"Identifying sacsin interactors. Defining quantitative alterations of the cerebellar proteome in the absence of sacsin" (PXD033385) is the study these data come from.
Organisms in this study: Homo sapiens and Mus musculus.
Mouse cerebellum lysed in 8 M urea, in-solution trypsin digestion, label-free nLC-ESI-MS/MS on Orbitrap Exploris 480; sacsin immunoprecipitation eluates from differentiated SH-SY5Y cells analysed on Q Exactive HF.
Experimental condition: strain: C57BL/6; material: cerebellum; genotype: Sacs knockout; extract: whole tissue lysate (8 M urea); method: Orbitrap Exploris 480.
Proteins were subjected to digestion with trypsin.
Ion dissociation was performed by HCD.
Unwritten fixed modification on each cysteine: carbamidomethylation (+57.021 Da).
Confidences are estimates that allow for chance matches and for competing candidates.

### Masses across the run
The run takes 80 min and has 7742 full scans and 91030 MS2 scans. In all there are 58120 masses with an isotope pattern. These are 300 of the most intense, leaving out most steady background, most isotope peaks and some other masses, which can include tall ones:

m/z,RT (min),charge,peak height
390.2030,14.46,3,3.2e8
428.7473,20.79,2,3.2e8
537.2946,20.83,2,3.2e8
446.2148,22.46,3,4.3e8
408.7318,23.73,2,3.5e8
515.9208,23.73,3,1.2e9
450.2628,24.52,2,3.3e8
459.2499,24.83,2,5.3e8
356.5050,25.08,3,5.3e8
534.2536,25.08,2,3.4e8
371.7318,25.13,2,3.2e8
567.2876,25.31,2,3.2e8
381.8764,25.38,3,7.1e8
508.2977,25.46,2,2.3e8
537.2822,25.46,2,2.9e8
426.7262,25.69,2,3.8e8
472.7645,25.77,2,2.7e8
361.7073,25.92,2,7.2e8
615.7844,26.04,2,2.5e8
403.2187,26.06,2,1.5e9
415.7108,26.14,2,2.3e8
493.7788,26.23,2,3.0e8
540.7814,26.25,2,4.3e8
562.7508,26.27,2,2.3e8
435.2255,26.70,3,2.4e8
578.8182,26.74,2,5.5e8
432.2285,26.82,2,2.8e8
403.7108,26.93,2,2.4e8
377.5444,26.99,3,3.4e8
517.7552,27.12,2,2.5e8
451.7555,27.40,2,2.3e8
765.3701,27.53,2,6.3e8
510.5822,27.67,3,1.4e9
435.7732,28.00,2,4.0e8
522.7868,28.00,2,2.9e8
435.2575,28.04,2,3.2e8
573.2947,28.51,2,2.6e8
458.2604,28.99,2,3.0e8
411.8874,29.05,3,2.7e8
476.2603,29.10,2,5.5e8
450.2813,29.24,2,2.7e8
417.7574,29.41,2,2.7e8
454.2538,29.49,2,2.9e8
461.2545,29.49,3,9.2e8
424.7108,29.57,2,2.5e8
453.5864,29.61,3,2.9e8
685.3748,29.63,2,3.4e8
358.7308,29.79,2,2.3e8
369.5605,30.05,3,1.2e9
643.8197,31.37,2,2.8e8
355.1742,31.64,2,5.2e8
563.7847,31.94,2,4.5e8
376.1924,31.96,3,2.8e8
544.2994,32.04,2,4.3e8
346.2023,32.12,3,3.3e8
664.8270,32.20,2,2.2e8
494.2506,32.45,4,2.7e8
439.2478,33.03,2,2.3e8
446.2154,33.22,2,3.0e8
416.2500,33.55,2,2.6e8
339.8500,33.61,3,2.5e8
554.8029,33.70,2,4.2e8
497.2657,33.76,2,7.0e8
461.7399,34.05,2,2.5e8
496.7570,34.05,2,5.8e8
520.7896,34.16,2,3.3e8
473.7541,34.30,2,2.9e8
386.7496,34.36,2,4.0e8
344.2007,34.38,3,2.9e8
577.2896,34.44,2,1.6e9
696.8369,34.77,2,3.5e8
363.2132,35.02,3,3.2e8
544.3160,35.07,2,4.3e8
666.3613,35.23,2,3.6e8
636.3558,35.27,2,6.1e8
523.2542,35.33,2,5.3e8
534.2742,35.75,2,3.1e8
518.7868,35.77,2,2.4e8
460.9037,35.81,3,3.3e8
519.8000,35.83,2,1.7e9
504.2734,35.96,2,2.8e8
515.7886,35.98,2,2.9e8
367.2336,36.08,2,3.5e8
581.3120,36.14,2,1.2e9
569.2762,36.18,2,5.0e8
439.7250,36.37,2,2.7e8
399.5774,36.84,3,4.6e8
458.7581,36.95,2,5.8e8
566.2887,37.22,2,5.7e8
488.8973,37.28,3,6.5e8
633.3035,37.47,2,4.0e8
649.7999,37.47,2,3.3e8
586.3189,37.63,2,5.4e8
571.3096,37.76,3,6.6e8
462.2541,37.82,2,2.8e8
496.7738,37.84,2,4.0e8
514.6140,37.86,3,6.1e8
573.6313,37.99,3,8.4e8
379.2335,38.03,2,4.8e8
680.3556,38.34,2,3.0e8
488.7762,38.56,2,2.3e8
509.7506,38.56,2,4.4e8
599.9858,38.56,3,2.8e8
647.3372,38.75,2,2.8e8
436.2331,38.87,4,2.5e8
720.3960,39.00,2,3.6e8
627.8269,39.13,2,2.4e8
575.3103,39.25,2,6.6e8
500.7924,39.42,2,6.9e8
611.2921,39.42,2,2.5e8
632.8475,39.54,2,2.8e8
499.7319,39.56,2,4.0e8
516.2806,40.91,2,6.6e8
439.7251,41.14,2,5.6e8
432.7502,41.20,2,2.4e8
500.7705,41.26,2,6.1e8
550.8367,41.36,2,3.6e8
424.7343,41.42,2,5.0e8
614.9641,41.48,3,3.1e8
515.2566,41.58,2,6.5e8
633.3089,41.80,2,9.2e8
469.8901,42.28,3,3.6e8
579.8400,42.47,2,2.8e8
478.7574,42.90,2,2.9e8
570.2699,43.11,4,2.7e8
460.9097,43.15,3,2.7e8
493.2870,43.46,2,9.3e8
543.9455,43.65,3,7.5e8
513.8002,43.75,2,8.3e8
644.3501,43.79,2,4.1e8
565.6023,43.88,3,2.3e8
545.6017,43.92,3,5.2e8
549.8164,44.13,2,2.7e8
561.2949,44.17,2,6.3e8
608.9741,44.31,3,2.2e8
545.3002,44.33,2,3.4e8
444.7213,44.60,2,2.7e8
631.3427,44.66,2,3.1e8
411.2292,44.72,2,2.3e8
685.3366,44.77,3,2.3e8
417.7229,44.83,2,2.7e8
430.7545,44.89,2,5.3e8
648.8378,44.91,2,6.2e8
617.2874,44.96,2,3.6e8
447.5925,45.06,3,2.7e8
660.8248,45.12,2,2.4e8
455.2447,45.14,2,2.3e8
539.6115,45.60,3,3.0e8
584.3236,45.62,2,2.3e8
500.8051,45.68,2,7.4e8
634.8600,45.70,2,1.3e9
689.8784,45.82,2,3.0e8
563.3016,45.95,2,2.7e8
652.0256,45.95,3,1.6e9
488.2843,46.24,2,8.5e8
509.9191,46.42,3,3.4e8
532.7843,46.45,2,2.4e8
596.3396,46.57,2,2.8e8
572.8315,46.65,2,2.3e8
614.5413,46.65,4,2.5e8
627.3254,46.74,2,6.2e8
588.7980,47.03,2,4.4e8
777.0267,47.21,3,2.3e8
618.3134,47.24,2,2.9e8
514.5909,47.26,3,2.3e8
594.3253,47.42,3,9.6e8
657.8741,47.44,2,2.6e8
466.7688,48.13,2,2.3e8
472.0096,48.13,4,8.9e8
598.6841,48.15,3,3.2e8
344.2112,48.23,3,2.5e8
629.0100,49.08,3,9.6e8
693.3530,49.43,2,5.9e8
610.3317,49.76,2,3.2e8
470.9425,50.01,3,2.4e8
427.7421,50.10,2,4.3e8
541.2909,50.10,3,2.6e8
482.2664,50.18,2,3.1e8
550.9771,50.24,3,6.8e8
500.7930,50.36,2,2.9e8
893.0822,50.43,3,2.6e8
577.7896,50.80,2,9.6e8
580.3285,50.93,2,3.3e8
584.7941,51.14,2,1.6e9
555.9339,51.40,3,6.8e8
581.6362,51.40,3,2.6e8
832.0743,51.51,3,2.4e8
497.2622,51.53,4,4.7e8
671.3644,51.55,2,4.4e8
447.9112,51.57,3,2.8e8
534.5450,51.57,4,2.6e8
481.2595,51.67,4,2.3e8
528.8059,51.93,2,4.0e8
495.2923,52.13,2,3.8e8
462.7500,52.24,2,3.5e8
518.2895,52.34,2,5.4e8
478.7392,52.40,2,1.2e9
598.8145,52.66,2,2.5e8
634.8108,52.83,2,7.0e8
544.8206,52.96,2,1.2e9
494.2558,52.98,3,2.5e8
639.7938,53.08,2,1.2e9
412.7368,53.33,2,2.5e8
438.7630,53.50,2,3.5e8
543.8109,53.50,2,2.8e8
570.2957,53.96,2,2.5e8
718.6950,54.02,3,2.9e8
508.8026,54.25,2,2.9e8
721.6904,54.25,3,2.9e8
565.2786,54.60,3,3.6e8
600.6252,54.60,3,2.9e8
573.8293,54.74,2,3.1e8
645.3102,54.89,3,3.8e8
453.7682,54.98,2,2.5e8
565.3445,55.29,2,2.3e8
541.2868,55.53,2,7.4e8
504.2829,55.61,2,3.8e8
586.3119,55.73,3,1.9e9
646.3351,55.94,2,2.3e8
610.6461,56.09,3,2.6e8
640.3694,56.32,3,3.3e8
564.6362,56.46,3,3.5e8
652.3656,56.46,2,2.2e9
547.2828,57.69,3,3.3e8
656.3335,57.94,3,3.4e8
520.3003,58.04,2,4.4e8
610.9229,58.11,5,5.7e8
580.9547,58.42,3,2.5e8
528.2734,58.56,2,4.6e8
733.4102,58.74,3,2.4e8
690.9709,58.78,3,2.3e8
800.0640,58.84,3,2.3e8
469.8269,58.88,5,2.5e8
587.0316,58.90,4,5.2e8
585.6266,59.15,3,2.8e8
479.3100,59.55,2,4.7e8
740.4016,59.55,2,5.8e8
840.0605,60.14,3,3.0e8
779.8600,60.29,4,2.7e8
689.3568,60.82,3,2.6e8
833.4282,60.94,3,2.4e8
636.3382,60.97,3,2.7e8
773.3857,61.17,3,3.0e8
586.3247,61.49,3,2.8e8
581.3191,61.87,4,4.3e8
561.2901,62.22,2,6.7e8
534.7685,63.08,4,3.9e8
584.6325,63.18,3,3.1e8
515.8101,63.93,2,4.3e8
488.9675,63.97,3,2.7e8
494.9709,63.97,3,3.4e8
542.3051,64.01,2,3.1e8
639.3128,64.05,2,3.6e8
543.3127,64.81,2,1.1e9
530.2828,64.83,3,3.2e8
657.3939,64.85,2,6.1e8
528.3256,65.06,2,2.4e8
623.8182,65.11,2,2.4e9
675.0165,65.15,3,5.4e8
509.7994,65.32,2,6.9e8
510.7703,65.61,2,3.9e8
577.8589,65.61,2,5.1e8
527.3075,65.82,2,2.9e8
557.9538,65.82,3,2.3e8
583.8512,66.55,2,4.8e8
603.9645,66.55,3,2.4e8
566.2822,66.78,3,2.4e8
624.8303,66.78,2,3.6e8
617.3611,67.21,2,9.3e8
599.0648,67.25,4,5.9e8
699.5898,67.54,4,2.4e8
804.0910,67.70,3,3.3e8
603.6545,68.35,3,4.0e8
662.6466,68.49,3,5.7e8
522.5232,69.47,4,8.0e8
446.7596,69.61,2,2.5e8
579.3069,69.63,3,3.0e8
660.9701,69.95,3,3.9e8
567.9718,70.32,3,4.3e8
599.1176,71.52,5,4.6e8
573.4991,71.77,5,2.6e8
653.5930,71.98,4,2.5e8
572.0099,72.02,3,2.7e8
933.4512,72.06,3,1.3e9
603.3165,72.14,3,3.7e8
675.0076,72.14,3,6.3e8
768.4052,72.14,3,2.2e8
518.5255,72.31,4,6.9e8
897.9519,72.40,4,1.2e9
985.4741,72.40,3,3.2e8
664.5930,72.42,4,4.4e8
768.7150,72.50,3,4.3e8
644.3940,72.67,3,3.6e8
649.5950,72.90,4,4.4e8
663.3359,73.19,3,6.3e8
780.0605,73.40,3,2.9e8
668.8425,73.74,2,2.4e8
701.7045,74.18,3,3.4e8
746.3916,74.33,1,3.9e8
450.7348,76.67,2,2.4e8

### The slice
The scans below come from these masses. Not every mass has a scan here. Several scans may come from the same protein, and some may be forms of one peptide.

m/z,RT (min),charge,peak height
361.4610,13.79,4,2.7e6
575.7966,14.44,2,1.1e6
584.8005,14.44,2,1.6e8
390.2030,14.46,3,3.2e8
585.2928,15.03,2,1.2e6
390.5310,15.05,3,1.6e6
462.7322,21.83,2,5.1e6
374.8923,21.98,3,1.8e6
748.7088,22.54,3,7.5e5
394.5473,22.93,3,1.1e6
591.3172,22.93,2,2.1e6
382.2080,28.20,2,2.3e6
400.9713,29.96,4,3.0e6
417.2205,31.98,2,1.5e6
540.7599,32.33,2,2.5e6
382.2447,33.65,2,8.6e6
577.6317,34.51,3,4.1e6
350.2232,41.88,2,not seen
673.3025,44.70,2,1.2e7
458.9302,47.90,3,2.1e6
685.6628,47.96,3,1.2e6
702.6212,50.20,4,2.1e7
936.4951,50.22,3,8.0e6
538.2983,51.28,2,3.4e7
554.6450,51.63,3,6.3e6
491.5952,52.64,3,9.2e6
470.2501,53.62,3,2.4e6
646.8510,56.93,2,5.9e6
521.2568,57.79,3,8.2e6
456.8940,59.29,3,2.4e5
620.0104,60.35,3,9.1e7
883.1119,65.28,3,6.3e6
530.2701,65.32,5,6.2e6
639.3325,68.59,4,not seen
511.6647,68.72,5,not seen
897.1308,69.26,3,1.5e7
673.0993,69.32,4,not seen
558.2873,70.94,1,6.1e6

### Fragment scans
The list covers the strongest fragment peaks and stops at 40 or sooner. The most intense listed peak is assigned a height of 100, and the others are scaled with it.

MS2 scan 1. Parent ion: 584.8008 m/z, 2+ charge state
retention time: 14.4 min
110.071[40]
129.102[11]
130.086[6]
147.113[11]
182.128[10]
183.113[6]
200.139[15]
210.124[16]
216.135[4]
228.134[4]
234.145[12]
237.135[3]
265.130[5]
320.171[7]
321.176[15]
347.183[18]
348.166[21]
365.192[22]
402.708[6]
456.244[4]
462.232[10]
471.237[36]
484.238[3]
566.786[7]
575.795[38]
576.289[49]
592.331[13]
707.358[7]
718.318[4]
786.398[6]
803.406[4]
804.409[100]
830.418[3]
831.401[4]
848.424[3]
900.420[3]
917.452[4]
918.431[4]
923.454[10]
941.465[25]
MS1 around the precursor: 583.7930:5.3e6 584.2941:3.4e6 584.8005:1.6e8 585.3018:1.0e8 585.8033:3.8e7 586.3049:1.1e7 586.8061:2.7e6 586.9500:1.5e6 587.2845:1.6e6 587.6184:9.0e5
Ranked matches:
* QVHPDTGISSK [99%]
From: H2B.U histone 2 (H2bu2, Q9D2U9) (or a close relative)
Interpreted peaks:
ion	m/z
y1	147.11
y2	234.15
y3	321.18
y6	592.33
y7	707.36
y8	804.41
y8(2+)	402.71
y9	941.47
y9(2+)	471.24
b2	228.13
b3	365.19
b8	848.42
y1-18	129.10
y1-17	130.09
y2-18	216.14
y8-18	786.40
y9-18	923.45
y9-18(2+)	462.23
b2-18	210.12
b3-18	347.18
b3-17	348.17
b7-17	718.32
b8-18	830.42
b8-17	831.40
b9-18	917.45
b9-17	918.43
a2	200.14
parent-18(2+)	575.80
parent-17(2+)	576.29
VH internal	237.14
PDTGI internal	484.24
imm H	110.07

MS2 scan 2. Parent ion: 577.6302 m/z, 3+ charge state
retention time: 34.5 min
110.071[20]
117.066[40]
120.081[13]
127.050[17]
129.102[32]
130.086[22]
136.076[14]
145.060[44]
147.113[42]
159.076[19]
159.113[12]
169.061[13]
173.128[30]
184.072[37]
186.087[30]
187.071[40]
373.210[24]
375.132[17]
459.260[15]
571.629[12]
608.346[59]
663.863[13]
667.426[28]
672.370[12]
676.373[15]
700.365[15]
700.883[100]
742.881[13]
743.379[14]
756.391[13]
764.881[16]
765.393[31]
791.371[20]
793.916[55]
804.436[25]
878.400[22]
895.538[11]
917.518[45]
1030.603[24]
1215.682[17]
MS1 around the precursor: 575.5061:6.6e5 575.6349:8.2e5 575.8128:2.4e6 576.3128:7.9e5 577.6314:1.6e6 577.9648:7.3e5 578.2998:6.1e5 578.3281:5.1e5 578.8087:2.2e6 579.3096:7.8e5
Ranked matches:
* GSGEGQGQILQRFPEK [99%]
From: Myotubularin-related protein 5 (Sbf1, Q6ZPE2)
Interpreted peaks:
ion	m/z
y1	147.11
y3	373.21
y5	676.37
y6	804.44
y7	917.52
y7(2+)	459.26
y8	1030.60
y10	1215.68
y10(2+)	608.35
y11(2+)	672.37
y12(2+)	700.88
y14(2+)	793.92
b2	145.06
y1-18	129.10
y1-17	130.09
y11-17(2+)	663.86
y13-18(2+)	756.39
b2-18	127.05
b3-18	184.07
a2	117.07
parent-18(3+)	571.63
GE-28 internal	159.08
GE-18 internal	169.06
GQ internal	186.09
GE internal	187.07
imm F	120.08

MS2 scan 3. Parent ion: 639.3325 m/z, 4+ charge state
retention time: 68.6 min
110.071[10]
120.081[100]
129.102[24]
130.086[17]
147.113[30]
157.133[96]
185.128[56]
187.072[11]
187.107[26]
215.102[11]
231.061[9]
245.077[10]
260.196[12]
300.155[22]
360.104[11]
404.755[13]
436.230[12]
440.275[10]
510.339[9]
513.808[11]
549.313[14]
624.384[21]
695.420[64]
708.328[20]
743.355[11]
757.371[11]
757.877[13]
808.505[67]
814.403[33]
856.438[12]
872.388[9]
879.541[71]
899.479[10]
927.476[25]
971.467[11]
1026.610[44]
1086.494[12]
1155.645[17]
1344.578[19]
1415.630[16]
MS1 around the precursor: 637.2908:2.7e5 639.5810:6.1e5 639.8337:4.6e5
Ranked matches:
* LADVDKDGLLDDEEFALANHLIK [99%]
From: EH domain-containing protein 1 (Ehd1, Q9WVK4)
Interpreted peaks:
ion	m/z
y1	147.11
y2	260.20
y4	510.34
y5	624.38
y6	695.42
y7	808.51
y7(2+)	404.76
y8	879.54
y8(2+)	440.28
y9	1026.61
y9(2+)	513.81
y10	1155.65
y13(2+)	757.88
y16(2+)	899.48
b2	185.13
b3	300.16
b7	757.37
b9	927.48
y1-18	129.10
y1-17	130.09
a2	157.13
AD internal	187.07
DV-28 internal	187.11
DV internal	215.10
DD internal	231.06
DE internal	245.08
DDE internal	360.10
LANH internal	436.23
imm H	110.07
imm F	120.08

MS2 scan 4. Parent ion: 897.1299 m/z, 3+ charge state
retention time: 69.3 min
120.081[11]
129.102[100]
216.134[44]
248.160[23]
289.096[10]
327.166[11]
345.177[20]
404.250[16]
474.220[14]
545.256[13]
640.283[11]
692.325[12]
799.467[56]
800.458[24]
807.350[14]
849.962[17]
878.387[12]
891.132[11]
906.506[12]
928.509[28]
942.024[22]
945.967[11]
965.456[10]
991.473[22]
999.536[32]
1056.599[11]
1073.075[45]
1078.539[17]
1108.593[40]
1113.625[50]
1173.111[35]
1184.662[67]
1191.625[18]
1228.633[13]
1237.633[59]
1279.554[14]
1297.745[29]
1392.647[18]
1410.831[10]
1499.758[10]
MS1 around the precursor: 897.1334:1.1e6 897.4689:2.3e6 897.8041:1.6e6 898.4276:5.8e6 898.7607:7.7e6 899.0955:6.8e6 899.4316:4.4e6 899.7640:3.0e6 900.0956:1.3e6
Ranked matches:
* SKEEAFDAICQLIAGKEPANIGVTK [99%]
From: Tubulin polymerization-promoting protein family member 3 (Tppp3, Q9CRB6)
Interpreted peaks:
ion	m/z
y2	248.16
y4	404.25
y8	799.47
y9	928.51
y10	1056.60
y11	1113.63
y12	1184.66
y13	1297.75
y14	1410.83
y16(2+)	849.96
y17(2+)	906.51
y18(2+)	942.02
y19(2+)	999.54
y20(2+)	1073.08
y21(2+)	1108.59
y22(2+)	1173.11
y23(2+)	1237.63
b2	216.13
b3	345.18
b4	474.22
b5	545.26
b6	692.33
b7	807.35
b8	878.39
b9	991.47
b11	1279.55
b11(2+)	640.28
b12	1392.65
b17(2+)	945.97
y1-18	129.10
y23-18(2+)	1228.63
b3-18	327.17
parent-18(3+)	891.13
CQ internal	289.10
imm F	120.08

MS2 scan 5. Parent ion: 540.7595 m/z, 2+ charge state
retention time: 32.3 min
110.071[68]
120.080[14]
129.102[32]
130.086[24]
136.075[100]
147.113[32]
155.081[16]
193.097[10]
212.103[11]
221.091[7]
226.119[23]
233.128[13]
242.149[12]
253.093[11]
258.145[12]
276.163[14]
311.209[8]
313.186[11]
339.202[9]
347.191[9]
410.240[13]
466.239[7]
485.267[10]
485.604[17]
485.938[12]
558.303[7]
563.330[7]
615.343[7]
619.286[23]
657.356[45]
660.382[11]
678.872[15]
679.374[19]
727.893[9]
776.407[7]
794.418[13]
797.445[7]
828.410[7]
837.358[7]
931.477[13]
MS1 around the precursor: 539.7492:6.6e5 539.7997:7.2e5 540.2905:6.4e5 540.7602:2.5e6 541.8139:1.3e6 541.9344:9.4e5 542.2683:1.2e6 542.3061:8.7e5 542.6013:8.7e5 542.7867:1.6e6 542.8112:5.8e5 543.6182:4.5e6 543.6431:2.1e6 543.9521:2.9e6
Ranked matches:
* GYLQPMDTR [65%]
* FGRM(ox)PEAEK [10%]
* none of these [25%]
Another sequence also explains some of the peaks.
From: Trafficking protein particle complex subunit 13 (Trappc13, Q3TIR1), if the peptide is right
Interpreted peaks (first sequence):
ion	m/z
y2	276.16
y5	619.29
b2	221.09
a2	193.10
LQP internal	339.20
imm Y	136.08

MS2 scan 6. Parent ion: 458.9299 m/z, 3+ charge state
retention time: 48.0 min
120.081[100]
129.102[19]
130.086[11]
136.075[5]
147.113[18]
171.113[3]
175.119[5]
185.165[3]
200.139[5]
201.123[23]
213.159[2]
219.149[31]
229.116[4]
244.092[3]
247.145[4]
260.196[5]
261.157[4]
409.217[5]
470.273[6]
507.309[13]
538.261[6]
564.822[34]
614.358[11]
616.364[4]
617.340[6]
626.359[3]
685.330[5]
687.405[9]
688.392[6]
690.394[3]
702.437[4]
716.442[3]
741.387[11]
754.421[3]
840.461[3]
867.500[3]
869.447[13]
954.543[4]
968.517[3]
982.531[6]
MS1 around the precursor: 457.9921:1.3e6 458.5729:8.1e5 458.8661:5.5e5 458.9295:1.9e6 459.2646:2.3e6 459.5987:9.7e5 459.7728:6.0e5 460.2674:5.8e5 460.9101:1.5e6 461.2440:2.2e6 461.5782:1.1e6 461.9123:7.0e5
Ranked matches:
* FVDGALRLDQLK [99%]
From: DIS3-like exonuclease 2 (Dis3l2, Q8CI75)
Interpreted peaks:
ion	m/z
y1	147.11
y2	260.20
y5	616.36
y9(2+)	507.31
y10(2+)	564.82
y11(2+)	614.36
b2	247.15
y1-18	129.10
y1-17	130.09
a2	219.15
LD-28 internal	201.12
LD internal	229.12
DQ internal	244.09
imm F	120.08
Probably co-isolated: RIAEFAFEYAR [z=3] - y1 175.12, y3 409.22, b4 470.27, y4 538.26, b5 617.34, y5 685.33

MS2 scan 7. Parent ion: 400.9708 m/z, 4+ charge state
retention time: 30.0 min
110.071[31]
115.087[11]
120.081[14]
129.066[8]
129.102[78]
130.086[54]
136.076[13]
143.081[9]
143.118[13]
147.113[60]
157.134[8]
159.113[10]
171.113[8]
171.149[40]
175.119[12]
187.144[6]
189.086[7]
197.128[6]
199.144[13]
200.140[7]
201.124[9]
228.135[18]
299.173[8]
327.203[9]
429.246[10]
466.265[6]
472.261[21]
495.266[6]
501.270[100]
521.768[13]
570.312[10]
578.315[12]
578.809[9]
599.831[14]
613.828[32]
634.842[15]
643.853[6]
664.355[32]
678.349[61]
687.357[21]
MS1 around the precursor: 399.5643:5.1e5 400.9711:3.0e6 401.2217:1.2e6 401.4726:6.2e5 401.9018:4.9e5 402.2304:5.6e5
Ranked matches: no reliable match

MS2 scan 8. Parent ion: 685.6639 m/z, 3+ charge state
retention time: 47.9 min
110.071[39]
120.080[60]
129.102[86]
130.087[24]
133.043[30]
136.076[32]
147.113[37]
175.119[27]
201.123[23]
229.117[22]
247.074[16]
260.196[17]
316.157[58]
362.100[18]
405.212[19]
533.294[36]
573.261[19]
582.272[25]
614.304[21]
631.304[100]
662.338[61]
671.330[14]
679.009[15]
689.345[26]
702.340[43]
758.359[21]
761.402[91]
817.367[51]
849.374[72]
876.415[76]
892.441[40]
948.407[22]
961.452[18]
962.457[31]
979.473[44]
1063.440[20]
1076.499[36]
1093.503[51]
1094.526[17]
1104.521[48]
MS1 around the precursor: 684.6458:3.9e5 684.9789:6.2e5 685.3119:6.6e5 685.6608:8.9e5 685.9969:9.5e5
Ranked matches:
* KISSASDCINSMVEGSELK [99%]
From: Inactive phospholipase C-like protein 2 (Plcl2, Q8K394)
Interpreted peaks:
ion	m/z
y1	147.11
y2	260.20
y5	533.29
y6	662.34
y7	761.40
y8	892.44
y9	979.47
b7	689.35
b8	849.37
b9	962.46
b10	1076.50
b11(2+)	582.27
y1-18	129.10
y1-17	130.09
b7-18	671.33
b11-18(2+)	573.26
IS internal	201.12
VE internal	229.12
imm C(cam)	133.04
Probably co-isolated: KVQEEFDIDMDAPETER [z=3] - y1 175.12, y5 631.30, y6 702.34, y7 817.37, y8 948.41, y9 1063.44, b9 1104.52

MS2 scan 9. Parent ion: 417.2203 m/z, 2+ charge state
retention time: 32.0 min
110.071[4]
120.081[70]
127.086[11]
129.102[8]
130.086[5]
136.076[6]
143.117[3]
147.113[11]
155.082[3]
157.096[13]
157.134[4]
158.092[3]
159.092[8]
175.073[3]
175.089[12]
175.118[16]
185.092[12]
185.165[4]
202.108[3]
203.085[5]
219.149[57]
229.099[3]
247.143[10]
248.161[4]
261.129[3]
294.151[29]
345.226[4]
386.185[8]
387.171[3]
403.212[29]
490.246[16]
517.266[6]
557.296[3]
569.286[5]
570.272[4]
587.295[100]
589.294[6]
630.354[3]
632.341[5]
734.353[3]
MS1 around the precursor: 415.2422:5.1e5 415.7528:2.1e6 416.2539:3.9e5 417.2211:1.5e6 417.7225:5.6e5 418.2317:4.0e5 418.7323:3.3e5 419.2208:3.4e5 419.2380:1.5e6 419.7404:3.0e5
Ranked matches:
* VFPSPMR [99%]
From: Inactive phospholipase C-like protein 2 (Plcl2, Q8K394)
Interpreted peaks:
ion	m/z
y1	175.12
y3	403.21
y4	490.25
y5	587.30
y5(2+)	294.15
b2	247.14
y1-17	158.09
y3-17	386.19
y5-18	569.29
y5-17	570.27
a2	219.15
PS-28 internal	157.10
PS internal	185.09
PM internal	229.10
imm F	120.08

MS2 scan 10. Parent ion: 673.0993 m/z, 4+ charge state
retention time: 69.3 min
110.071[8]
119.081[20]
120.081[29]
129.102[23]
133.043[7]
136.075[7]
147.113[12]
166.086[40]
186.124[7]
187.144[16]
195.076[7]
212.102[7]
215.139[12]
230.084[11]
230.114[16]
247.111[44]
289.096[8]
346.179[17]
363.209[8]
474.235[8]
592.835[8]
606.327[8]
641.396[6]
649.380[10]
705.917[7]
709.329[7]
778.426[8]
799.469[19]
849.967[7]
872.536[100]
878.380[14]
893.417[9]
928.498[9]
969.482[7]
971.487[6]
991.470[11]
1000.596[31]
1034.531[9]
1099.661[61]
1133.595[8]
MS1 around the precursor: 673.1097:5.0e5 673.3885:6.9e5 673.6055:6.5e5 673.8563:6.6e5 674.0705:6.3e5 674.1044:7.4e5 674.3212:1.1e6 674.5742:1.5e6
The same neutral mass as scan 4, at another charge and at about the same time. Recurring here: that scan's b8, b9, y8, y9 and y16(2+).
Ranked matches:
* SKEEAFDAICQLIAGKEPANIGVTK [90%]
From: Tubulin polymerization-promoting protein family member 3 (Tppp3, Q9CRB6)
Interpreted peaks:
ion	m/z
y1	147.11
y8	799.47
y9	928.50
y12(2+)	592.84
y13(2+)	649.38
y14(2+)	705.92
y16(2+)	849.97
b8	878.38
b9	991.47
y1-18	129.10
imm F	120.08
imm C(cam)	133.04
Probably co-isolated: VM(ox)VQPINLIFR [z=2] - b2 247.11, b3 346.18, b4 474.24, y7 872.54, y8 1000.60, y9 1099.66

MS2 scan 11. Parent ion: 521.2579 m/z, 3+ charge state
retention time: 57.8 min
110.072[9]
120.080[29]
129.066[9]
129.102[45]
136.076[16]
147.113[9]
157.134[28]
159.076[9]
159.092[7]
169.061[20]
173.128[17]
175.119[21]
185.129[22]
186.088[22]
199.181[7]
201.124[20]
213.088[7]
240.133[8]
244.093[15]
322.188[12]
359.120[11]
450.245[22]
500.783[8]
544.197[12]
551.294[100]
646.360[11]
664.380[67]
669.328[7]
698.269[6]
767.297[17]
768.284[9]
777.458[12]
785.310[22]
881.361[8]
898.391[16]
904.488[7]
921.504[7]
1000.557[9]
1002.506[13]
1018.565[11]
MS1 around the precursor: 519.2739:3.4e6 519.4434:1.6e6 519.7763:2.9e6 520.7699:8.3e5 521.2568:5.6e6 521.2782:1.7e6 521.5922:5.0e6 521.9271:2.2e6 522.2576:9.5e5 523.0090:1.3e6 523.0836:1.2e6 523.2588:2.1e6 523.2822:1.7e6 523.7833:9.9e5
Ranked matches:
* GQNEDPGSLLTQFR [99%]
From: Amino acid transporter heavy chain SLC3A2 (Slc3a2, P10852)
Interpreted peaks:
ion	m/z
y1	175.12
y2	322.19
y3	450.25
y4	551.29
y5	664.38
y6	777.46
y8	921.50
y9	1018.57
b2	186.09
b5	544.20
b7	698.27
b8	785.31
b9	898.39
y5-18	646.36
y8-17	904.49
y9-18	1000.56
y9-18(2+)	500.78
b2-17	169.06
b8-18	767.30
b8-17	768.28
b9-17	881.36
SL-28 internal	173.13
SL internal	201.12
DP internal	213.09
NE internal	244.09
NED internal	359.12
imm F	120.08

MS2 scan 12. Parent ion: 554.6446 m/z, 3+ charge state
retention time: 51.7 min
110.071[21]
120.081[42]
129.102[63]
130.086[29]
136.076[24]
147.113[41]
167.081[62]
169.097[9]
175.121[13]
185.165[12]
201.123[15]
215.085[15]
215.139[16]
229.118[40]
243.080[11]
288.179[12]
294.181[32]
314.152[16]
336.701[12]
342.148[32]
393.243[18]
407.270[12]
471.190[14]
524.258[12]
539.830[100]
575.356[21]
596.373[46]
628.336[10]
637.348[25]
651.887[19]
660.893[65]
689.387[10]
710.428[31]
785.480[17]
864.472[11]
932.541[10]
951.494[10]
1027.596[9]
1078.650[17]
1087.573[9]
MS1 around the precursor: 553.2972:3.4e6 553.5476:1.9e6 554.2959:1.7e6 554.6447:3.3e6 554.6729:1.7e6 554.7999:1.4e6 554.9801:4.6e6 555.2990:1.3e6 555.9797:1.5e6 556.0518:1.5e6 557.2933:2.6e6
Ranked matches:
* (pyro)-EMVELPLRHPALFK [75%]
* none of these [25%]
From: Transitional endoplasmic reticulum ATPase (Vcp, Q01853), if the peptide is right
Interpreted peaks:
ion	m/z
y1	147.11
y2	294.18
y3	407.27
y5	575.36
y5(2+)	288.18
y9	1078.65
y9(2+)	539.83
y10(2+)	596.37
y11(2+)	660.89
y12(2+)	710.43
b2	243.08
b3	342.15
b4	471.19
b9	1087.57
b11(2+)	628.34
y1-18	129.10
y1-17	130.09
y11-18(2+)	651.89
a2	215.09
a3	314.15
PA internal	169.10
VE-28 internal	201.12
VE internal	229.12
imm H	110.07
imm F	120.08

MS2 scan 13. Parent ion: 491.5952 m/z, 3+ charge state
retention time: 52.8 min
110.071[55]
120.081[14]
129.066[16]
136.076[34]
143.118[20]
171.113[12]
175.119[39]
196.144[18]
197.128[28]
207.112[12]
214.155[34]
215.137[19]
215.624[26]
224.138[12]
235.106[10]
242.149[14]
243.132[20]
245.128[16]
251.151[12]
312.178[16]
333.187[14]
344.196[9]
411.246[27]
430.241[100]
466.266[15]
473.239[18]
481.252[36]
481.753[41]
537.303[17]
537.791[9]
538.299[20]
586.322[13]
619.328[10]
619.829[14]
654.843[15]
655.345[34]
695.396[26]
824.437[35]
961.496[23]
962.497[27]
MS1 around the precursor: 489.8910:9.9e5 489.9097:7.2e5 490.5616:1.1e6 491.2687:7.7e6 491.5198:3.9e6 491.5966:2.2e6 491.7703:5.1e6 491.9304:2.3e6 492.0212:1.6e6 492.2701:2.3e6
Ranked matches:
* PFVELETNLPASR [99%]
From: D-dopachrome decarboxylase (Ddt, O35215)
Interpreted peaks:
ion	m/z
y1	175.12
y3	333.19
y4	430.24
y4(2+)	215.62
b2	245.13
b3	344.20
b4	473.24
b5	586.32
y4-17(2+)	207.11
imm F	120.08

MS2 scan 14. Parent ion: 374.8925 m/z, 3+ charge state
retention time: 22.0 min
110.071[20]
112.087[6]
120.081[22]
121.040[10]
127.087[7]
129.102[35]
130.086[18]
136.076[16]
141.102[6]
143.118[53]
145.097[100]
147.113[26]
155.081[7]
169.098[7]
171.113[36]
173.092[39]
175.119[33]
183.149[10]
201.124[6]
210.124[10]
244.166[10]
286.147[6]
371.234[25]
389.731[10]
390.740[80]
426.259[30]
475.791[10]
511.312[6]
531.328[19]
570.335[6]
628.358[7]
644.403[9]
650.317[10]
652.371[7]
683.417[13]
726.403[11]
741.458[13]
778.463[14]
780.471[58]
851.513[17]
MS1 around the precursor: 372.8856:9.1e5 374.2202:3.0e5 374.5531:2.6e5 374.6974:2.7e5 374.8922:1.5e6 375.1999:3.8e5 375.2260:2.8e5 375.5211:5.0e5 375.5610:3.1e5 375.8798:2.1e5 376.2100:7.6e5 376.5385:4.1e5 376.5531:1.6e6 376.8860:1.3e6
Ranked matches: no confident match

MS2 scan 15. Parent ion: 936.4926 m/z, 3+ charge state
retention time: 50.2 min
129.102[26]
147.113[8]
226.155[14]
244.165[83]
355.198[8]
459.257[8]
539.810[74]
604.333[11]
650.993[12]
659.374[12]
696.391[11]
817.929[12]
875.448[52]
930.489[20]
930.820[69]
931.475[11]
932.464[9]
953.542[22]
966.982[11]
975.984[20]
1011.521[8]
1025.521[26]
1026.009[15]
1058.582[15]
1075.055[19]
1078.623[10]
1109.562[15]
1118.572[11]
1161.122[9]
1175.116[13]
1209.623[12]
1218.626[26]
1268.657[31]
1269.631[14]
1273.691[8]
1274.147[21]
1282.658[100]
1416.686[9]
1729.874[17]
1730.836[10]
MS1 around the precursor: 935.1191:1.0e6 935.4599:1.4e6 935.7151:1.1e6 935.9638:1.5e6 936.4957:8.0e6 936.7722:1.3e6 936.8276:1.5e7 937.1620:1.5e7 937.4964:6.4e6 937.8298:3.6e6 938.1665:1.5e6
Ranked matches:
* NRPNRLIVDEAINEDNSVVSLSQPK [99%]
From: Transitional endoplasmic reticulum ATPase (Vcp, Q01853)
Interpreted peaks:
ion	m/z
y1	147.11
y2	244.17
y4	459.26
y6	659.37
y10	1058.58
y13	1416.69
y16	1729.87
b9	1078.62
b9(2+)	539.81
b10(2+)	604.33
b12(2+)	696.39
b14(2+)	817.93
b15(2+)	875.45
b16(2+)	932.46
b17(2+)	975.98
b18(2+)	1025.52
b19(2+)	1075.06
b20(2+)	1118.57
b21(2+)	1175.12
b22(2+)	1218.63
b23(2+)	1282.66
y1-18	129.10
y2-18	226.16
y3-17	355.20
b17-18(2+)	966.98
b20-18(2+)	1109.56
b22-18(2+)	1209.62
b23-17(2+)	1274.15
parent-18(3+)	930.49
parent-17(3+)	930.82

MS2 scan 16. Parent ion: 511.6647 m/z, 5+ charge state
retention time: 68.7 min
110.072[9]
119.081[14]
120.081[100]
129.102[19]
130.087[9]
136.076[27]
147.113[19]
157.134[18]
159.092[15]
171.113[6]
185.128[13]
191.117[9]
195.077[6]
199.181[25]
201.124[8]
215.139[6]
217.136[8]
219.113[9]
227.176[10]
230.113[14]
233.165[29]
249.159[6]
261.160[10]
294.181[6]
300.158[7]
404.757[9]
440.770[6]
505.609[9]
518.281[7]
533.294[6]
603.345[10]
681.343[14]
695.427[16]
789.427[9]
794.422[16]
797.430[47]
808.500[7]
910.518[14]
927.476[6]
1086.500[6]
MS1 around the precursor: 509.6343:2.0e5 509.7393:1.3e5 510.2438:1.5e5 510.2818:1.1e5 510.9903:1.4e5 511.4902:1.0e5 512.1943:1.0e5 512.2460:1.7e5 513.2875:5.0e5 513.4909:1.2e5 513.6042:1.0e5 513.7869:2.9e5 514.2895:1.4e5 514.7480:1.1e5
The same neutral mass as scan 3, in a different charge state and at about the same time. Recurring here: scan 3's b2, b3, b9, y1, y6, y7 and y7(2+).
Ranked matches:
* LADVDKDGLLDDEEFALANHLIK [90%]
From: EH domain-containing protein 1 (Ehd1, Q9WVK4)
Interpreted peaks:
ion	m/z
y1	147.11
y6	695.43
y7	808.50
y7(2+)	404.76
b2	185.13
b3	300.16
b9	927.48
y1-18	129.10
y1-17	130.09
a2	157.13
imm H	110.07
imm F	120.08

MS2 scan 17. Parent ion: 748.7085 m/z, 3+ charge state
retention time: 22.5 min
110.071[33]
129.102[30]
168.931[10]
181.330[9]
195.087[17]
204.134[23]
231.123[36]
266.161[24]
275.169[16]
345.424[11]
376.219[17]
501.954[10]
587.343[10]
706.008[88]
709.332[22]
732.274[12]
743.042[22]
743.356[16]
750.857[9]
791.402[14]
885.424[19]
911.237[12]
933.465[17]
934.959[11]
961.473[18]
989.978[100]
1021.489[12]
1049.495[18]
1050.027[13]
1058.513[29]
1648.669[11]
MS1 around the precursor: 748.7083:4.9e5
Ranked matches:
* KHGGPADEERHVGDLGNVTAGK [90%]
From: Superoxide dismutase [Cu-Zn] (Sod1, P08228)
Interpreted peaks:
ion	m/z
y2	204.13
y3	275.17
y4	376.22
y15(2+)	791.40
y19(2+)	961.47
y20(2+)	989.98
y21(2+)	1058.51
y21(3+)	706.01
b2	266.16
b14(2+)	743.36
b17(2+)	885.42
b18(2+)	934.96
b21(2+)	1049.50
y1-18	129.10
parent-17(3+)	743.04
HG internal	195.09
imm H	110.07

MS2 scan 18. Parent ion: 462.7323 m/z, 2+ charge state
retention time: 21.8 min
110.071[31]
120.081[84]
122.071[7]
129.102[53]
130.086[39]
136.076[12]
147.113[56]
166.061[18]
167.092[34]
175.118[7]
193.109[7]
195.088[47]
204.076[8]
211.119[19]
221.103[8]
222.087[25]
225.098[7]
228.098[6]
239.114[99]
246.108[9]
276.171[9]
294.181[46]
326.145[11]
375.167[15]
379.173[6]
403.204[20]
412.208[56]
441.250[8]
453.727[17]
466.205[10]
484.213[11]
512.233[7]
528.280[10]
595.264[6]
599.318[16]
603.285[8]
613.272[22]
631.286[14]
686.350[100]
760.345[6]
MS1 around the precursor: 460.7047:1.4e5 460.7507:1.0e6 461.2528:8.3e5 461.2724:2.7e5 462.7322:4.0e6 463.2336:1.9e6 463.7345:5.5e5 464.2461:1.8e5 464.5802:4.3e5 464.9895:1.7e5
Ranked matches:
* THSASFFK [99%]
From: D-dopachrome decarboxylase (Ddt, O35215)
Interpreted peaks:
ion	m/z
y1	147.11
y2	294.18
y3	441.25
y4	528.28
y5	599.32
y6	686.35
y7(2+)	412.21
b2	239.11
b3	326.15
b5	484.21
b6	631.29
y1-18	129.10
y1-17	130.09
y2-18	276.17
y7-18(2+)	403.20
b2-18	221.10
b4-18	379.17
b5-18	466.21
b6-18	613.27
b7-18	760.35
a2	211.12
a6	603.29
parent-18(2+)	453.73
HS internal	225.10
SAS-18 internal	228.10
SAS internal	246.11
imm H	110.07
imm F	120.08

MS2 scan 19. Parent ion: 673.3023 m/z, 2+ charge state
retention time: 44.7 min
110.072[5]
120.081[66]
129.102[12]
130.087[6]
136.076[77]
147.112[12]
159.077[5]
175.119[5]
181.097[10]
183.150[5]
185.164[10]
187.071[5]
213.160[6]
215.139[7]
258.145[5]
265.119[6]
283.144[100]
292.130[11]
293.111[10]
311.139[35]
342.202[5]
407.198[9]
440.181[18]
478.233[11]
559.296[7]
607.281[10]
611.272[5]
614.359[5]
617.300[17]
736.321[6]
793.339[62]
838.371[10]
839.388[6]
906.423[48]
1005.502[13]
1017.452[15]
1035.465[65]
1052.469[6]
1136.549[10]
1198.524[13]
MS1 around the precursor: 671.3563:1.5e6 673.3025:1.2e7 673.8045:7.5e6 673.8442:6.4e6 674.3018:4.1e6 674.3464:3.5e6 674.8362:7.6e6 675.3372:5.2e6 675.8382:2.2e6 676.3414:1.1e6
Ranked matches:
* FYELGEEAMEK [99%]
From: Potassium voltage-gated channel subfamily A member 1 (Kcna1, P16388)
Interpreted peaks:
ion	m/z
y1	147.11
y3	407.20
y4	478.23
y5	607.28
y6	736.32
y7	793.34
y8	906.42
y9	1035.47
y10	1198.52
b2	311.14
b3	440.18
y1-18	129.10
y1-17	130.09
y2-18	258.15
y9-18	1017.45
a2	283.14
GE-28 internal	159.08
GE internal	187.07
YE-28 internal	265.12
YE internal	293.11
imm F	120.08
imm Y	136.08

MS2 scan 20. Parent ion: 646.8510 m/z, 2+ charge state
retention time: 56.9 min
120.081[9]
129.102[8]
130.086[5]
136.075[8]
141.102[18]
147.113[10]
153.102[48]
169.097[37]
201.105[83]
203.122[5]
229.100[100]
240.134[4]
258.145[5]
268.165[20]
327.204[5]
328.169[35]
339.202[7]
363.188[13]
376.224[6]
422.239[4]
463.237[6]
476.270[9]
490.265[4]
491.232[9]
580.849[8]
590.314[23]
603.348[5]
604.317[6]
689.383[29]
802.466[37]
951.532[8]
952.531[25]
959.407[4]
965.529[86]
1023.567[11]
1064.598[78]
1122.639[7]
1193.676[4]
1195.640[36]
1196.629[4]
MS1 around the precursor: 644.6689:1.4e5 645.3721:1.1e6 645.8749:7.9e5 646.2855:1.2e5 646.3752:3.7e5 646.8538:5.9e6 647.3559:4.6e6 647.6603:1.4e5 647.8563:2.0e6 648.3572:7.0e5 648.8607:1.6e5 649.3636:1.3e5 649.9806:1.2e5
Ranked matches:
* PMVYLVNLSEK [99%]
From: Obg-like ATPase 1 (Ola1, Q9CZ30)
Interpreted peaks:
ion	m/z
y1	147.11
y3	363.19
y4	476.27
y5	590.31
y6	689.38
y7	802.47
y8	965.53
y9	1064.60
y10	1195.64
b2	229.10
b3	328.17
b4	491.23
b5	604.32
y1-18	129.10
y1-17	130.09
y2-18	258.15
a2	201.11
a4	463.24
LVN internal	327.20
VYL internal	376.22
YLVN internal	490.27
imm Y	136.08

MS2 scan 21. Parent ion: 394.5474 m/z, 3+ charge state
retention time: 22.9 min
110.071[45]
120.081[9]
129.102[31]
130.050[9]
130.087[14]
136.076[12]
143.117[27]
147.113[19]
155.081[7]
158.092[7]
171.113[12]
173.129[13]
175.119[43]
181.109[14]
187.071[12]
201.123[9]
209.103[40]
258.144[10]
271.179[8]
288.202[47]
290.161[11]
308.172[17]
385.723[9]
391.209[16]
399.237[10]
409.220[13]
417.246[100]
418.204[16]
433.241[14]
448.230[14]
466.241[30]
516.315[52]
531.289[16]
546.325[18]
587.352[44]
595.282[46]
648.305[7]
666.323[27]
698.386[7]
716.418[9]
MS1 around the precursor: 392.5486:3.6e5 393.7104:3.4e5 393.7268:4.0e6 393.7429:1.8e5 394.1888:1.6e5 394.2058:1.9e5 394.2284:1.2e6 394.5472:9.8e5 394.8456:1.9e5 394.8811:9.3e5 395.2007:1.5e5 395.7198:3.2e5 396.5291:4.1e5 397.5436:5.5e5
Ranked matches:
* HAVTGEAVELR [99%]
From: Prostamide/prostaglandin F synthase (Prxl2b, Q9DB60)
Interpreted peaks:
ion	m/z
y1	175.12
y2	288.20
y3	417.25
y4	516.32
y5	587.35
b2	209.10
b3	308.17
b4	409.22
b5	466.24
b6	595.28
b7	666.32
y1-17	158.09
y2-17	271.18
y3-18	399.24
y6-18	698.39
b3-18	290.16
b4-18	391.21
b5-18	448.23
b7-18	648.31
a2	181.11
AV-28 internal	143.12
AV internal	171.11
VT-28 internal	173.13
GE internal	187.07
VT internal	201.12
VTG internal	258.14
imm H	110.07

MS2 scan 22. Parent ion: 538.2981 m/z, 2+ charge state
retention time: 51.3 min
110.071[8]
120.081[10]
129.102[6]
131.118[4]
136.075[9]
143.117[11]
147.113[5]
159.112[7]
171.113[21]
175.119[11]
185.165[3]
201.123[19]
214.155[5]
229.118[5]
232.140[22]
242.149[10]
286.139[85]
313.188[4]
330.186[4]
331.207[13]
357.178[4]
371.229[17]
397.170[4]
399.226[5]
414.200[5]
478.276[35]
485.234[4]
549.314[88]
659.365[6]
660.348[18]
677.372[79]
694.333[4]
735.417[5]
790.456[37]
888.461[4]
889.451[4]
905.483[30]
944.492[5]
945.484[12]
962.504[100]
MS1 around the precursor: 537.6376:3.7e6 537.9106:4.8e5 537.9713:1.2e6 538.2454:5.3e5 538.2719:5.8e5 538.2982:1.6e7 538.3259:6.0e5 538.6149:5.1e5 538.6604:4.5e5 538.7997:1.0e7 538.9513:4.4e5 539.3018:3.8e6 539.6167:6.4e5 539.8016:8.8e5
Ranked matches:
* IGDLQAFVGR [99%]
From: Amino acid transporter heavy chain SLC3A2 (Slc3a2, P10852)
Interpreted peaks:
ion	m/z
y1	175.12
y2	232.14
y3	331.21
y4	478.28
y5	549.31
y6	677.37
y7	790.46
y8	905.48
y9	962.50
b2	171.11
b3	286.14
b4	399.23
y6-17	660.35
y8-17	888.46
y9-18	944.49
y9-17	945.48
a2	143.12
a4	371.23
DL-28 internal	201.12
LQ-28 internal	214.16
DL internal	229.12
LQ internal	242.15
LQA internal	313.19
DLQ internal	357.18
GDLQ internal	414.20
imm F	120.08

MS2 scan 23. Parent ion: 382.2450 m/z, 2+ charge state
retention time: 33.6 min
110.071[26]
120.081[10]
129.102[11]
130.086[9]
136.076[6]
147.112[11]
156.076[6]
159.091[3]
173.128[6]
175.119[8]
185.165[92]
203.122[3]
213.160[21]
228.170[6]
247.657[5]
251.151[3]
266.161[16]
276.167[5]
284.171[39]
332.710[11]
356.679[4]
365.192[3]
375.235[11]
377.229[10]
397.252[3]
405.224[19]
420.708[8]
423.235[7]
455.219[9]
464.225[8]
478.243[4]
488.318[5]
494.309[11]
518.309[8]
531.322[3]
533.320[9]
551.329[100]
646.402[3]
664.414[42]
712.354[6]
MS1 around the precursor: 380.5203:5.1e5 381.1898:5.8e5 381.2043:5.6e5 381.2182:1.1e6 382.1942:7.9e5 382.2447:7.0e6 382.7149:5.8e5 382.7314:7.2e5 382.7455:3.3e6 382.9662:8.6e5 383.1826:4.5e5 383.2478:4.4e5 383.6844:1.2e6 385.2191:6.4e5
Ranked matches:
* VLGPIHK [99%]
From: Amino acid transporter heavy chain SLC3A2 (Slc3a2, P10852)
Interpreted peaks:
ion	m/z
y1	147.11
y2	284.17
y3	397.25
y4	494.31
y4(2+)	247.66
y5	551.33
y5(2+)	276.17
y6	664.41
y6(2+)	332.71
b2	213.16
y1-18	129.10
y1-17	130.09
y2-18	266.16
a2	185.17
IH internal	251.15
GPIH internal	405.22
imm H	110.07

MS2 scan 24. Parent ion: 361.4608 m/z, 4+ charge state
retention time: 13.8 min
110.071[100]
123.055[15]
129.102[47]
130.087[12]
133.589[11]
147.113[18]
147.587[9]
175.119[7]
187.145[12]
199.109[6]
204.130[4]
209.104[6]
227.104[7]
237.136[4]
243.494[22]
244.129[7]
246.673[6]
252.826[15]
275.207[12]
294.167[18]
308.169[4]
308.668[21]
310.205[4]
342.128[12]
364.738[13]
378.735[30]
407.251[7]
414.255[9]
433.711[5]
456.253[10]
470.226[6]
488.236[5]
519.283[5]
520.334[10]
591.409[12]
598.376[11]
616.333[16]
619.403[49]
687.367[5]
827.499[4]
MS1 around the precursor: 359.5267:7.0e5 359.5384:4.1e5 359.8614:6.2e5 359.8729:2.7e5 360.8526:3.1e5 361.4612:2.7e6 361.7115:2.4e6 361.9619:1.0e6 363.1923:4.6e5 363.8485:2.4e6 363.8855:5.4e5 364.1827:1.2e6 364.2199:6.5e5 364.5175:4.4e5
Ranked matches:
* RHLLVHAPEDKK [99%]
From: ATP-citrate synthase (Acly, Q91V92)
Interpreted peaks:
ion	m/z
y1	147.11
y2	275.21
y5	616.33
y5(2+)	308.67
y6	687.37
b2	294.17
b2(2+)	147.59
b3	407.25
b3(2+)	204.13
b4	520.33
b5	619.40
b5(2+)	310.21
b6(2+)	378.74
b6(3+)	252.83
b7	827.50
b7(2+)	414.26
y1-18	129.10
y1-17	130.09
a5	591.41
PE-28 internal	199.11
HA internal	209.10
PE internal	227.10
VH internal	237.14
DK internal	244.13
VHA internal	308.17
PED internal	342.13
PEDK internal	470.23
imm H	110.07

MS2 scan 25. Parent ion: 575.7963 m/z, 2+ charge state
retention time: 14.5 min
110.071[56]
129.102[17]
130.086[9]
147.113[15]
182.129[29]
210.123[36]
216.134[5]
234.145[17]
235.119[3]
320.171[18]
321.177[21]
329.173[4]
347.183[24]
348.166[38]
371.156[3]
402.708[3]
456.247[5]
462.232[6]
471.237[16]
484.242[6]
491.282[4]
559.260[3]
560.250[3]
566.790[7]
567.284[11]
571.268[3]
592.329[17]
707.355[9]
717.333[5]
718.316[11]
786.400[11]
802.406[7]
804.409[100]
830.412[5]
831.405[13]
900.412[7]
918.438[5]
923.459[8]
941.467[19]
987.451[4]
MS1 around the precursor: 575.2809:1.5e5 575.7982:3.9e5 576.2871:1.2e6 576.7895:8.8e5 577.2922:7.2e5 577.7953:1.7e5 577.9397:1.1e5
Ranked matches: unassigned

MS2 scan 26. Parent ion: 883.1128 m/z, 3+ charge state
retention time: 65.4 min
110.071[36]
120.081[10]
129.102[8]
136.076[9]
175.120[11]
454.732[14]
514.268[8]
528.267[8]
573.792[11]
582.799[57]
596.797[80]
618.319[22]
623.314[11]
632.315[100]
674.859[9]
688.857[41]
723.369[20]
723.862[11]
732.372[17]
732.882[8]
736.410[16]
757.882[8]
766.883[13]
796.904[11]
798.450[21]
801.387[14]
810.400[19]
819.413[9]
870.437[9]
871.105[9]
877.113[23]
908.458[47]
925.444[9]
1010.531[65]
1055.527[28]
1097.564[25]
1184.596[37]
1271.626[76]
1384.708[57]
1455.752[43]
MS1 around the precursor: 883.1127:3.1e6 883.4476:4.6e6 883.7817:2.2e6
Ranked matches:
* ERSLLHGDFHALSSSPDLFSYIR [98%]
From: Amino acid transporter heavy chain SLC3A2 (Slc3a2, P10852)
Interpreted peaks:
ion	m/z
y1	175.12
y6	798.45
y8	1010.53
y9	1097.56
y10	1184.60
y11	1271.63
y12	1384.71
y13	1455.75
y14(2+)	796.90
y15(2+)	870.44
b6	736.41
b8	908.46
b8(2+)	454.73
b9	1055.53
b9(2+)	528.27
b10(2+)	596.80
b11(2+)	632.32
b12(2+)	688.86
b13(2+)	732.37
b17(2+)	925.44
b11-18(2+)	623.31
b13-18(2+)	723.37
b13-17(2+)	723.86
b14-18(2+)	766.88
b15-18(2+)	810.40
parent-18(3+)	877.11
imm H	110.07
imm F	120.08
imm Y	136.08

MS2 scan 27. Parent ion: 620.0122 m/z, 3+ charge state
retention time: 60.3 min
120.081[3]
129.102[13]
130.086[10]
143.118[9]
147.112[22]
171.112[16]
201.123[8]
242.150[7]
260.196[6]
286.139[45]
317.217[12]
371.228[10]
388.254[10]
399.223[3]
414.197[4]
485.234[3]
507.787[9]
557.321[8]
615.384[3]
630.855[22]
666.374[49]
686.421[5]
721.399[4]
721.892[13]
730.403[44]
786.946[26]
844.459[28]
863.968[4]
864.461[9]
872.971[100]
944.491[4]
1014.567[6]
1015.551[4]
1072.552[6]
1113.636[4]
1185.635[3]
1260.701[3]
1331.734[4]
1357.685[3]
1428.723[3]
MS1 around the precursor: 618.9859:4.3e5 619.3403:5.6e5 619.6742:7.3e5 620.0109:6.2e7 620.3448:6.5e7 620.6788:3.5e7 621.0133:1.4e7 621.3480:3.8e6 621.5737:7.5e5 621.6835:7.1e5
Relative to scan 22, the neutral mass is about 782.43 Da heavier. The peaks in common include scan 22's b2, b3 and b4. Moved by the same mass: scan 22's y2 to 1014.57 (y11 here), y3 to 1113.64 (y12 here), y4 to 1260.70 (y13 here), y5 to 1331.73 (y14 here).
Ranked matches:
* IGDLQAFVGRDAGGIAGLK [99%]
From: Amino acid transporter heavy chain SLC3A2 (Slc3a2, P10852)
Interpreted peaks:
ion	m/z
y1	147.11
y2	260.20
y3	317.22
y4	388.25
y7	615.38
y8	686.42
y11	1014.57
y11(2+)	507.79
y12	1113.64
y12(2+)	557.32
y13	1260.70
y13(2+)	630.86
y14	1331.73
y14(2+)	666.37
y15(2+)	730.40
y16(2+)	786.95
y18(2+)	872.97
b2	171.11
b3	286.14
b4	399.22
b8	844.46
b14	1357.69
y1-18	129.10
y1-17	130.09
y4-17	371.23
y15-18(2+)	721.40
y15-17(2+)	721.89
y18-18(2+)	863.97
y18-17(2+)	864.46
a2	143.12
LQ internal	242.15
GDLQ internal	414.20
imm F	120.08

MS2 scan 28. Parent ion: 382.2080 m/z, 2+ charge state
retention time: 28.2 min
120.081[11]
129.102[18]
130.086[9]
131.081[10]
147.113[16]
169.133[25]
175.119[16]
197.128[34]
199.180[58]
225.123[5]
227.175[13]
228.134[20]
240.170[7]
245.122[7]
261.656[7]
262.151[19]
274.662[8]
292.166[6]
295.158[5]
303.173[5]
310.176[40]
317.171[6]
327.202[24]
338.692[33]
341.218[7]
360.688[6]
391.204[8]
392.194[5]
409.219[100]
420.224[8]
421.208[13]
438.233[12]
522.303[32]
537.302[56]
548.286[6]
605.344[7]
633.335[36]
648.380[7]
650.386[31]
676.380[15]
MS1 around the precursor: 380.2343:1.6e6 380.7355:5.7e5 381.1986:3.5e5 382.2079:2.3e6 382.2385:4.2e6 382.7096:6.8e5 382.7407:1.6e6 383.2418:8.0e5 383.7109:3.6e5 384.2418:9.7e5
Ranked matches:
* SAT(-h2o)LFSR [90%]
From: ATP-citrate synthase (Acly, Q91V92)
Interpreted peaks:
ion	m/z
y1	175.12
y2	262.15
y3	409.22
y4	522.30
y4(2+)	261.66
y5	605.34
y5(2+)	303.17
y6	676.38
y6(2+)	338.69
y2-17	245.12
y3-18	391.20
y3-17	392.19
a2	131.08
imm F	120.08

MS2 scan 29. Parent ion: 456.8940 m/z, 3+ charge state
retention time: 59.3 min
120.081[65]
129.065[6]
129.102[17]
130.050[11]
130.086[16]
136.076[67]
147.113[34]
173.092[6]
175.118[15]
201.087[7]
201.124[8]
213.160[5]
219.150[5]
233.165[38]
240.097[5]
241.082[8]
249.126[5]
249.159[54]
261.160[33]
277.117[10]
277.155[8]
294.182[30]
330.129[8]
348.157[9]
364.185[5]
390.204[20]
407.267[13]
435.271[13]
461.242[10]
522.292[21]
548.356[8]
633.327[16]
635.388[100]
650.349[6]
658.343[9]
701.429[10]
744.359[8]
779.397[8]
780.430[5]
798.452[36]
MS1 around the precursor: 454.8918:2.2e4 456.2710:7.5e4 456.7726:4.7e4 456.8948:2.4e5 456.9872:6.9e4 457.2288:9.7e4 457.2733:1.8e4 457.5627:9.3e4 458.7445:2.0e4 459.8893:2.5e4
Ranked matches:
* LFEAEEQDLFK [99%]
From: EH domain-containing protein 1 (Ehd1, Q9WVK4)
Interpreted peaks:
ion	m/z
y1	147.11
y2	294.18
y3	407.27
y4	522.29
y5	650.35
y6	779.40
b2	261.16
b3	390.20
b4	461.24
y1-18	129.10
y1-17	130.09
y2-17	277.16
y5-17	633.33
a2	233.17
EA-28 internal	173.09
EA internal	201.09
FE-28 internal	249.13
FE internal	277.12
EAE internal	330.13
FEA internal	348.16
imm F	120.08

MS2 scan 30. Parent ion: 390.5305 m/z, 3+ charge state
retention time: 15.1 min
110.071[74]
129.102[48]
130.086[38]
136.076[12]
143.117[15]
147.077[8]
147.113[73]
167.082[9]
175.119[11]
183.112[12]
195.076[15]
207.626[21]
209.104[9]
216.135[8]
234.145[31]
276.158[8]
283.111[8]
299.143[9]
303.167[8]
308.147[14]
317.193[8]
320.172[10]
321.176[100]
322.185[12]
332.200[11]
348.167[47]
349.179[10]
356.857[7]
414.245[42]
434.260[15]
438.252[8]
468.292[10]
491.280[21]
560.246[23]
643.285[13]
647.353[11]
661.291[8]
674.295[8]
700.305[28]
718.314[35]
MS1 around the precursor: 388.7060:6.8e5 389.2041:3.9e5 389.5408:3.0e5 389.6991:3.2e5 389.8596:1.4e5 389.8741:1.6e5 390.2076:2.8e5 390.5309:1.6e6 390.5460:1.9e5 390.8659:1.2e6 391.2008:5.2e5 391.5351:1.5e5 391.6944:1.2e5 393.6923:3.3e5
Compared with scan 1, this peptide measures about 0.98 Da heavier. The peaks in common include that scan's y1, y2 and y3.
Ranked matches:
* Q(deam)VHPDTGISSK [98%]
From: H2B.U histone 2 (H2bu2, Q9D2U9) (or a close relative)
Interpreted peaks:
ion	m/z
y1	147.11
y2	234.15
y3	321.18
y4	434.26
y5	491.28
y1-18	129.10
y1-17	130.09
y2-18	216.14
y3-18	303.17
b3-18	348.17
b5-18	560.25
b6-18	661.29
b7-18	718.31
imm H	110.07

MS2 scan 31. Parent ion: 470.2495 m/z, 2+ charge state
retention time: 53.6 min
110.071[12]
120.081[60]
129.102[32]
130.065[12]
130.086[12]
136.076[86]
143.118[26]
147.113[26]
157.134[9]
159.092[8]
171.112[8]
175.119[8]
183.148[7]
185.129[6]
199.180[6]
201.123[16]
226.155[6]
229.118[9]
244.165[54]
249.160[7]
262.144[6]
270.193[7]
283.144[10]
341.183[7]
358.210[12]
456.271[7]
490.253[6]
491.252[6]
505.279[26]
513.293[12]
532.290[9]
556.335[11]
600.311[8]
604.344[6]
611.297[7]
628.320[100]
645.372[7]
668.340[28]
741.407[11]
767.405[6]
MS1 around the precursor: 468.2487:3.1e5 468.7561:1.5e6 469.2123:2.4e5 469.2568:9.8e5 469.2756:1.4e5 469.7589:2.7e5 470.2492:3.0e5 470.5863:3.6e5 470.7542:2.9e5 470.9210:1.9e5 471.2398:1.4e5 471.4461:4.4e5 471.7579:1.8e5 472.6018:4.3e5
Ranked matches: no reliable match

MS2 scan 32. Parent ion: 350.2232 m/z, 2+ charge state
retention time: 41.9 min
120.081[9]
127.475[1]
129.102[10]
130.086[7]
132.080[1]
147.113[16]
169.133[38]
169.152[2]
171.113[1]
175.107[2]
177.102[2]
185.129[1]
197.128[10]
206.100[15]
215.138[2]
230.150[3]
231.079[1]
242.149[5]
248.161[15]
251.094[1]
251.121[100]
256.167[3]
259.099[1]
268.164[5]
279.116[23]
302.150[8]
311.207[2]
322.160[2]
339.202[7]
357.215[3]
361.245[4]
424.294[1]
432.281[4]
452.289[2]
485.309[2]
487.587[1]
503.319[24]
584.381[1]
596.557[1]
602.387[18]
Ranked matches:
* PVAALTK [99%]
From: Myotubularin-related protein 5 (Sbf1, Q6ZPE2)
Interpreted peaks:
ion	m/z
y1	147.11
y2	248.16
y3	361.25
y4	432.28
y5	503.32
y6	602.39
b2	197.13
b3	268.16
b4	339.20
b5	452.29
y1-18	129.10
y1-17	130.09
y2-18	230.15
y5-18	485.31
y6-18	584.38
a2	169.13
a4	311.21
a5	424.29
VA internal	171.11
AL internal	185.13
LT internal	215.14
VAA internal	242.15
AAL internal	256.17
AALT internal	357.22

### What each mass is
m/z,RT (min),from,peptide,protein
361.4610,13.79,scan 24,RHLLVHAPEDKK,Acly
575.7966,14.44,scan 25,unknown,-
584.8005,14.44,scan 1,QVHPDTGISSK,H2bu2 (or a close relative)
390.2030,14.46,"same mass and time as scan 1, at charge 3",QVHPDTGISSK,H2bu2 (or a close relative)
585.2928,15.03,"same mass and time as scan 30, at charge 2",Q(deam)VHPDTGISSK,H2bu2 (or a close relative)
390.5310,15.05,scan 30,Q(deam)VHPDTGISSK,H2bu2 (or a close relative)
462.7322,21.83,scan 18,THSASFFK,Ddt
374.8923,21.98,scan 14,unknown,-
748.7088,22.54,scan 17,KHGGPADEERHVGDLGNVTAGK,Sod1
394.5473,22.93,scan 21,HAVTGEAVELR,Prxl2b
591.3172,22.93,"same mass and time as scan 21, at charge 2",HAVTGEAVELR,Prxl2b
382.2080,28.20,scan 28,SAT(-h2o)LFSR,Acly
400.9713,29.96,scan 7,unknown,-
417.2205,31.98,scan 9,VFPSPMR,Plcl2
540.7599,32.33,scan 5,GYLQPMDTR (uncertain),"Trappc13, if the peptide is right"
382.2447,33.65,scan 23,VLGPIHK,Slc3a2
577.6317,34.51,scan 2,GSGEGQGQILQRFPEK,Sbf1
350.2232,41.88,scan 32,PVAALTK,Sbf1
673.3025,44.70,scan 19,FYELGEEAMEK,Kcna1
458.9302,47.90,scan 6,FVDGALRLDQLK,Dis3l2
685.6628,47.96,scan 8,KISSASDCINSMVEGSELK,Plcl2
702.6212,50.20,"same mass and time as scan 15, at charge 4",NRPNRLIVDEAINEDNSVVSLSQPK,Vcp
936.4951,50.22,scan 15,NRPNRLIVDEAINEDNSVVSLSQPK,Vcp
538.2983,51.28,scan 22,IGDLQAFVGR,Slc3a2
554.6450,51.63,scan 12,(pyro)-EMVELPLRHPALFK (uncertain),"Vcp, if the peptide is right"
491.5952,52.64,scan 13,PFVELETNLPASR,Ddt
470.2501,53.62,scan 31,unknown,-
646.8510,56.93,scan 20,PMVYLVNLSEK,Ola1
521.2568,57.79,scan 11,GQNEDPGSLLTQFR,Slc3a2
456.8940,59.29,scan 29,LFEAEEQDLFK,Ehd1
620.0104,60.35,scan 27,IGDLQAFVGRDAGGIAGLK,Slc3a2
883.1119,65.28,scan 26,ERSLLHGDFHALSSSPDLFSYIR,Slc3a2
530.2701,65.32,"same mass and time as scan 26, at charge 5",ERSLLHGDFHALSSSPDLFSYIR,Slc3a2
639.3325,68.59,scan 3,LADVDKDGLLDDEEFALANHLIK,Ehd1
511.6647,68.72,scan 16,LADVDKDGLLDDEEFALANHLIK,Ehd1
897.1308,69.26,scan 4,SKEEAFDAICQLIAGKEPANIGVTK,Tppp3
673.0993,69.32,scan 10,SKEEAFDAICQLIAGKEPANIGVTK,Tppp3
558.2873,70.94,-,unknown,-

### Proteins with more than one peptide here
- Scans 2 and 32: 2 peptides of Myotubularin-related protein 5 (Sbf1, Q6ZPE2). These scans cover residues 19-34 and 957-963 of its 1867 residues.
- Scans 3, 16 and 29: 2 peptides of EH domain-containing protein 1 (Ehd1, Q9WVK4). These scans cover residues 270-280 and 487-509 of its 534 residues.
- Scans 8 and 9: 2 peptides of Inactive phospholipase C-like protein 2 (Plcl2, Q8K394). These scans cover residues 133-151 and 676-682 of its 1128 residues.
- Scans 11, 22, 23, 26 and 27: 5 peptides of Amino acid transporter heavy chain SLC3A2 (Slc3a2, P10852). These scans cover residues 120-138, 153-159, 404-417 and 426-448 of its 526 residues.
- Scans 13 and 18: 2 peptides of D-dopachrome decarboxylase (Ddt, O35215). These scans cover residues 2-14 and 76-83 of its 118 residues.
- Scans 24 and 28: 2 peptides of ATP-citrate synthase (Acly, Q91V92). These scans cover residues 167-178 and 479-485 of its 1091 residues.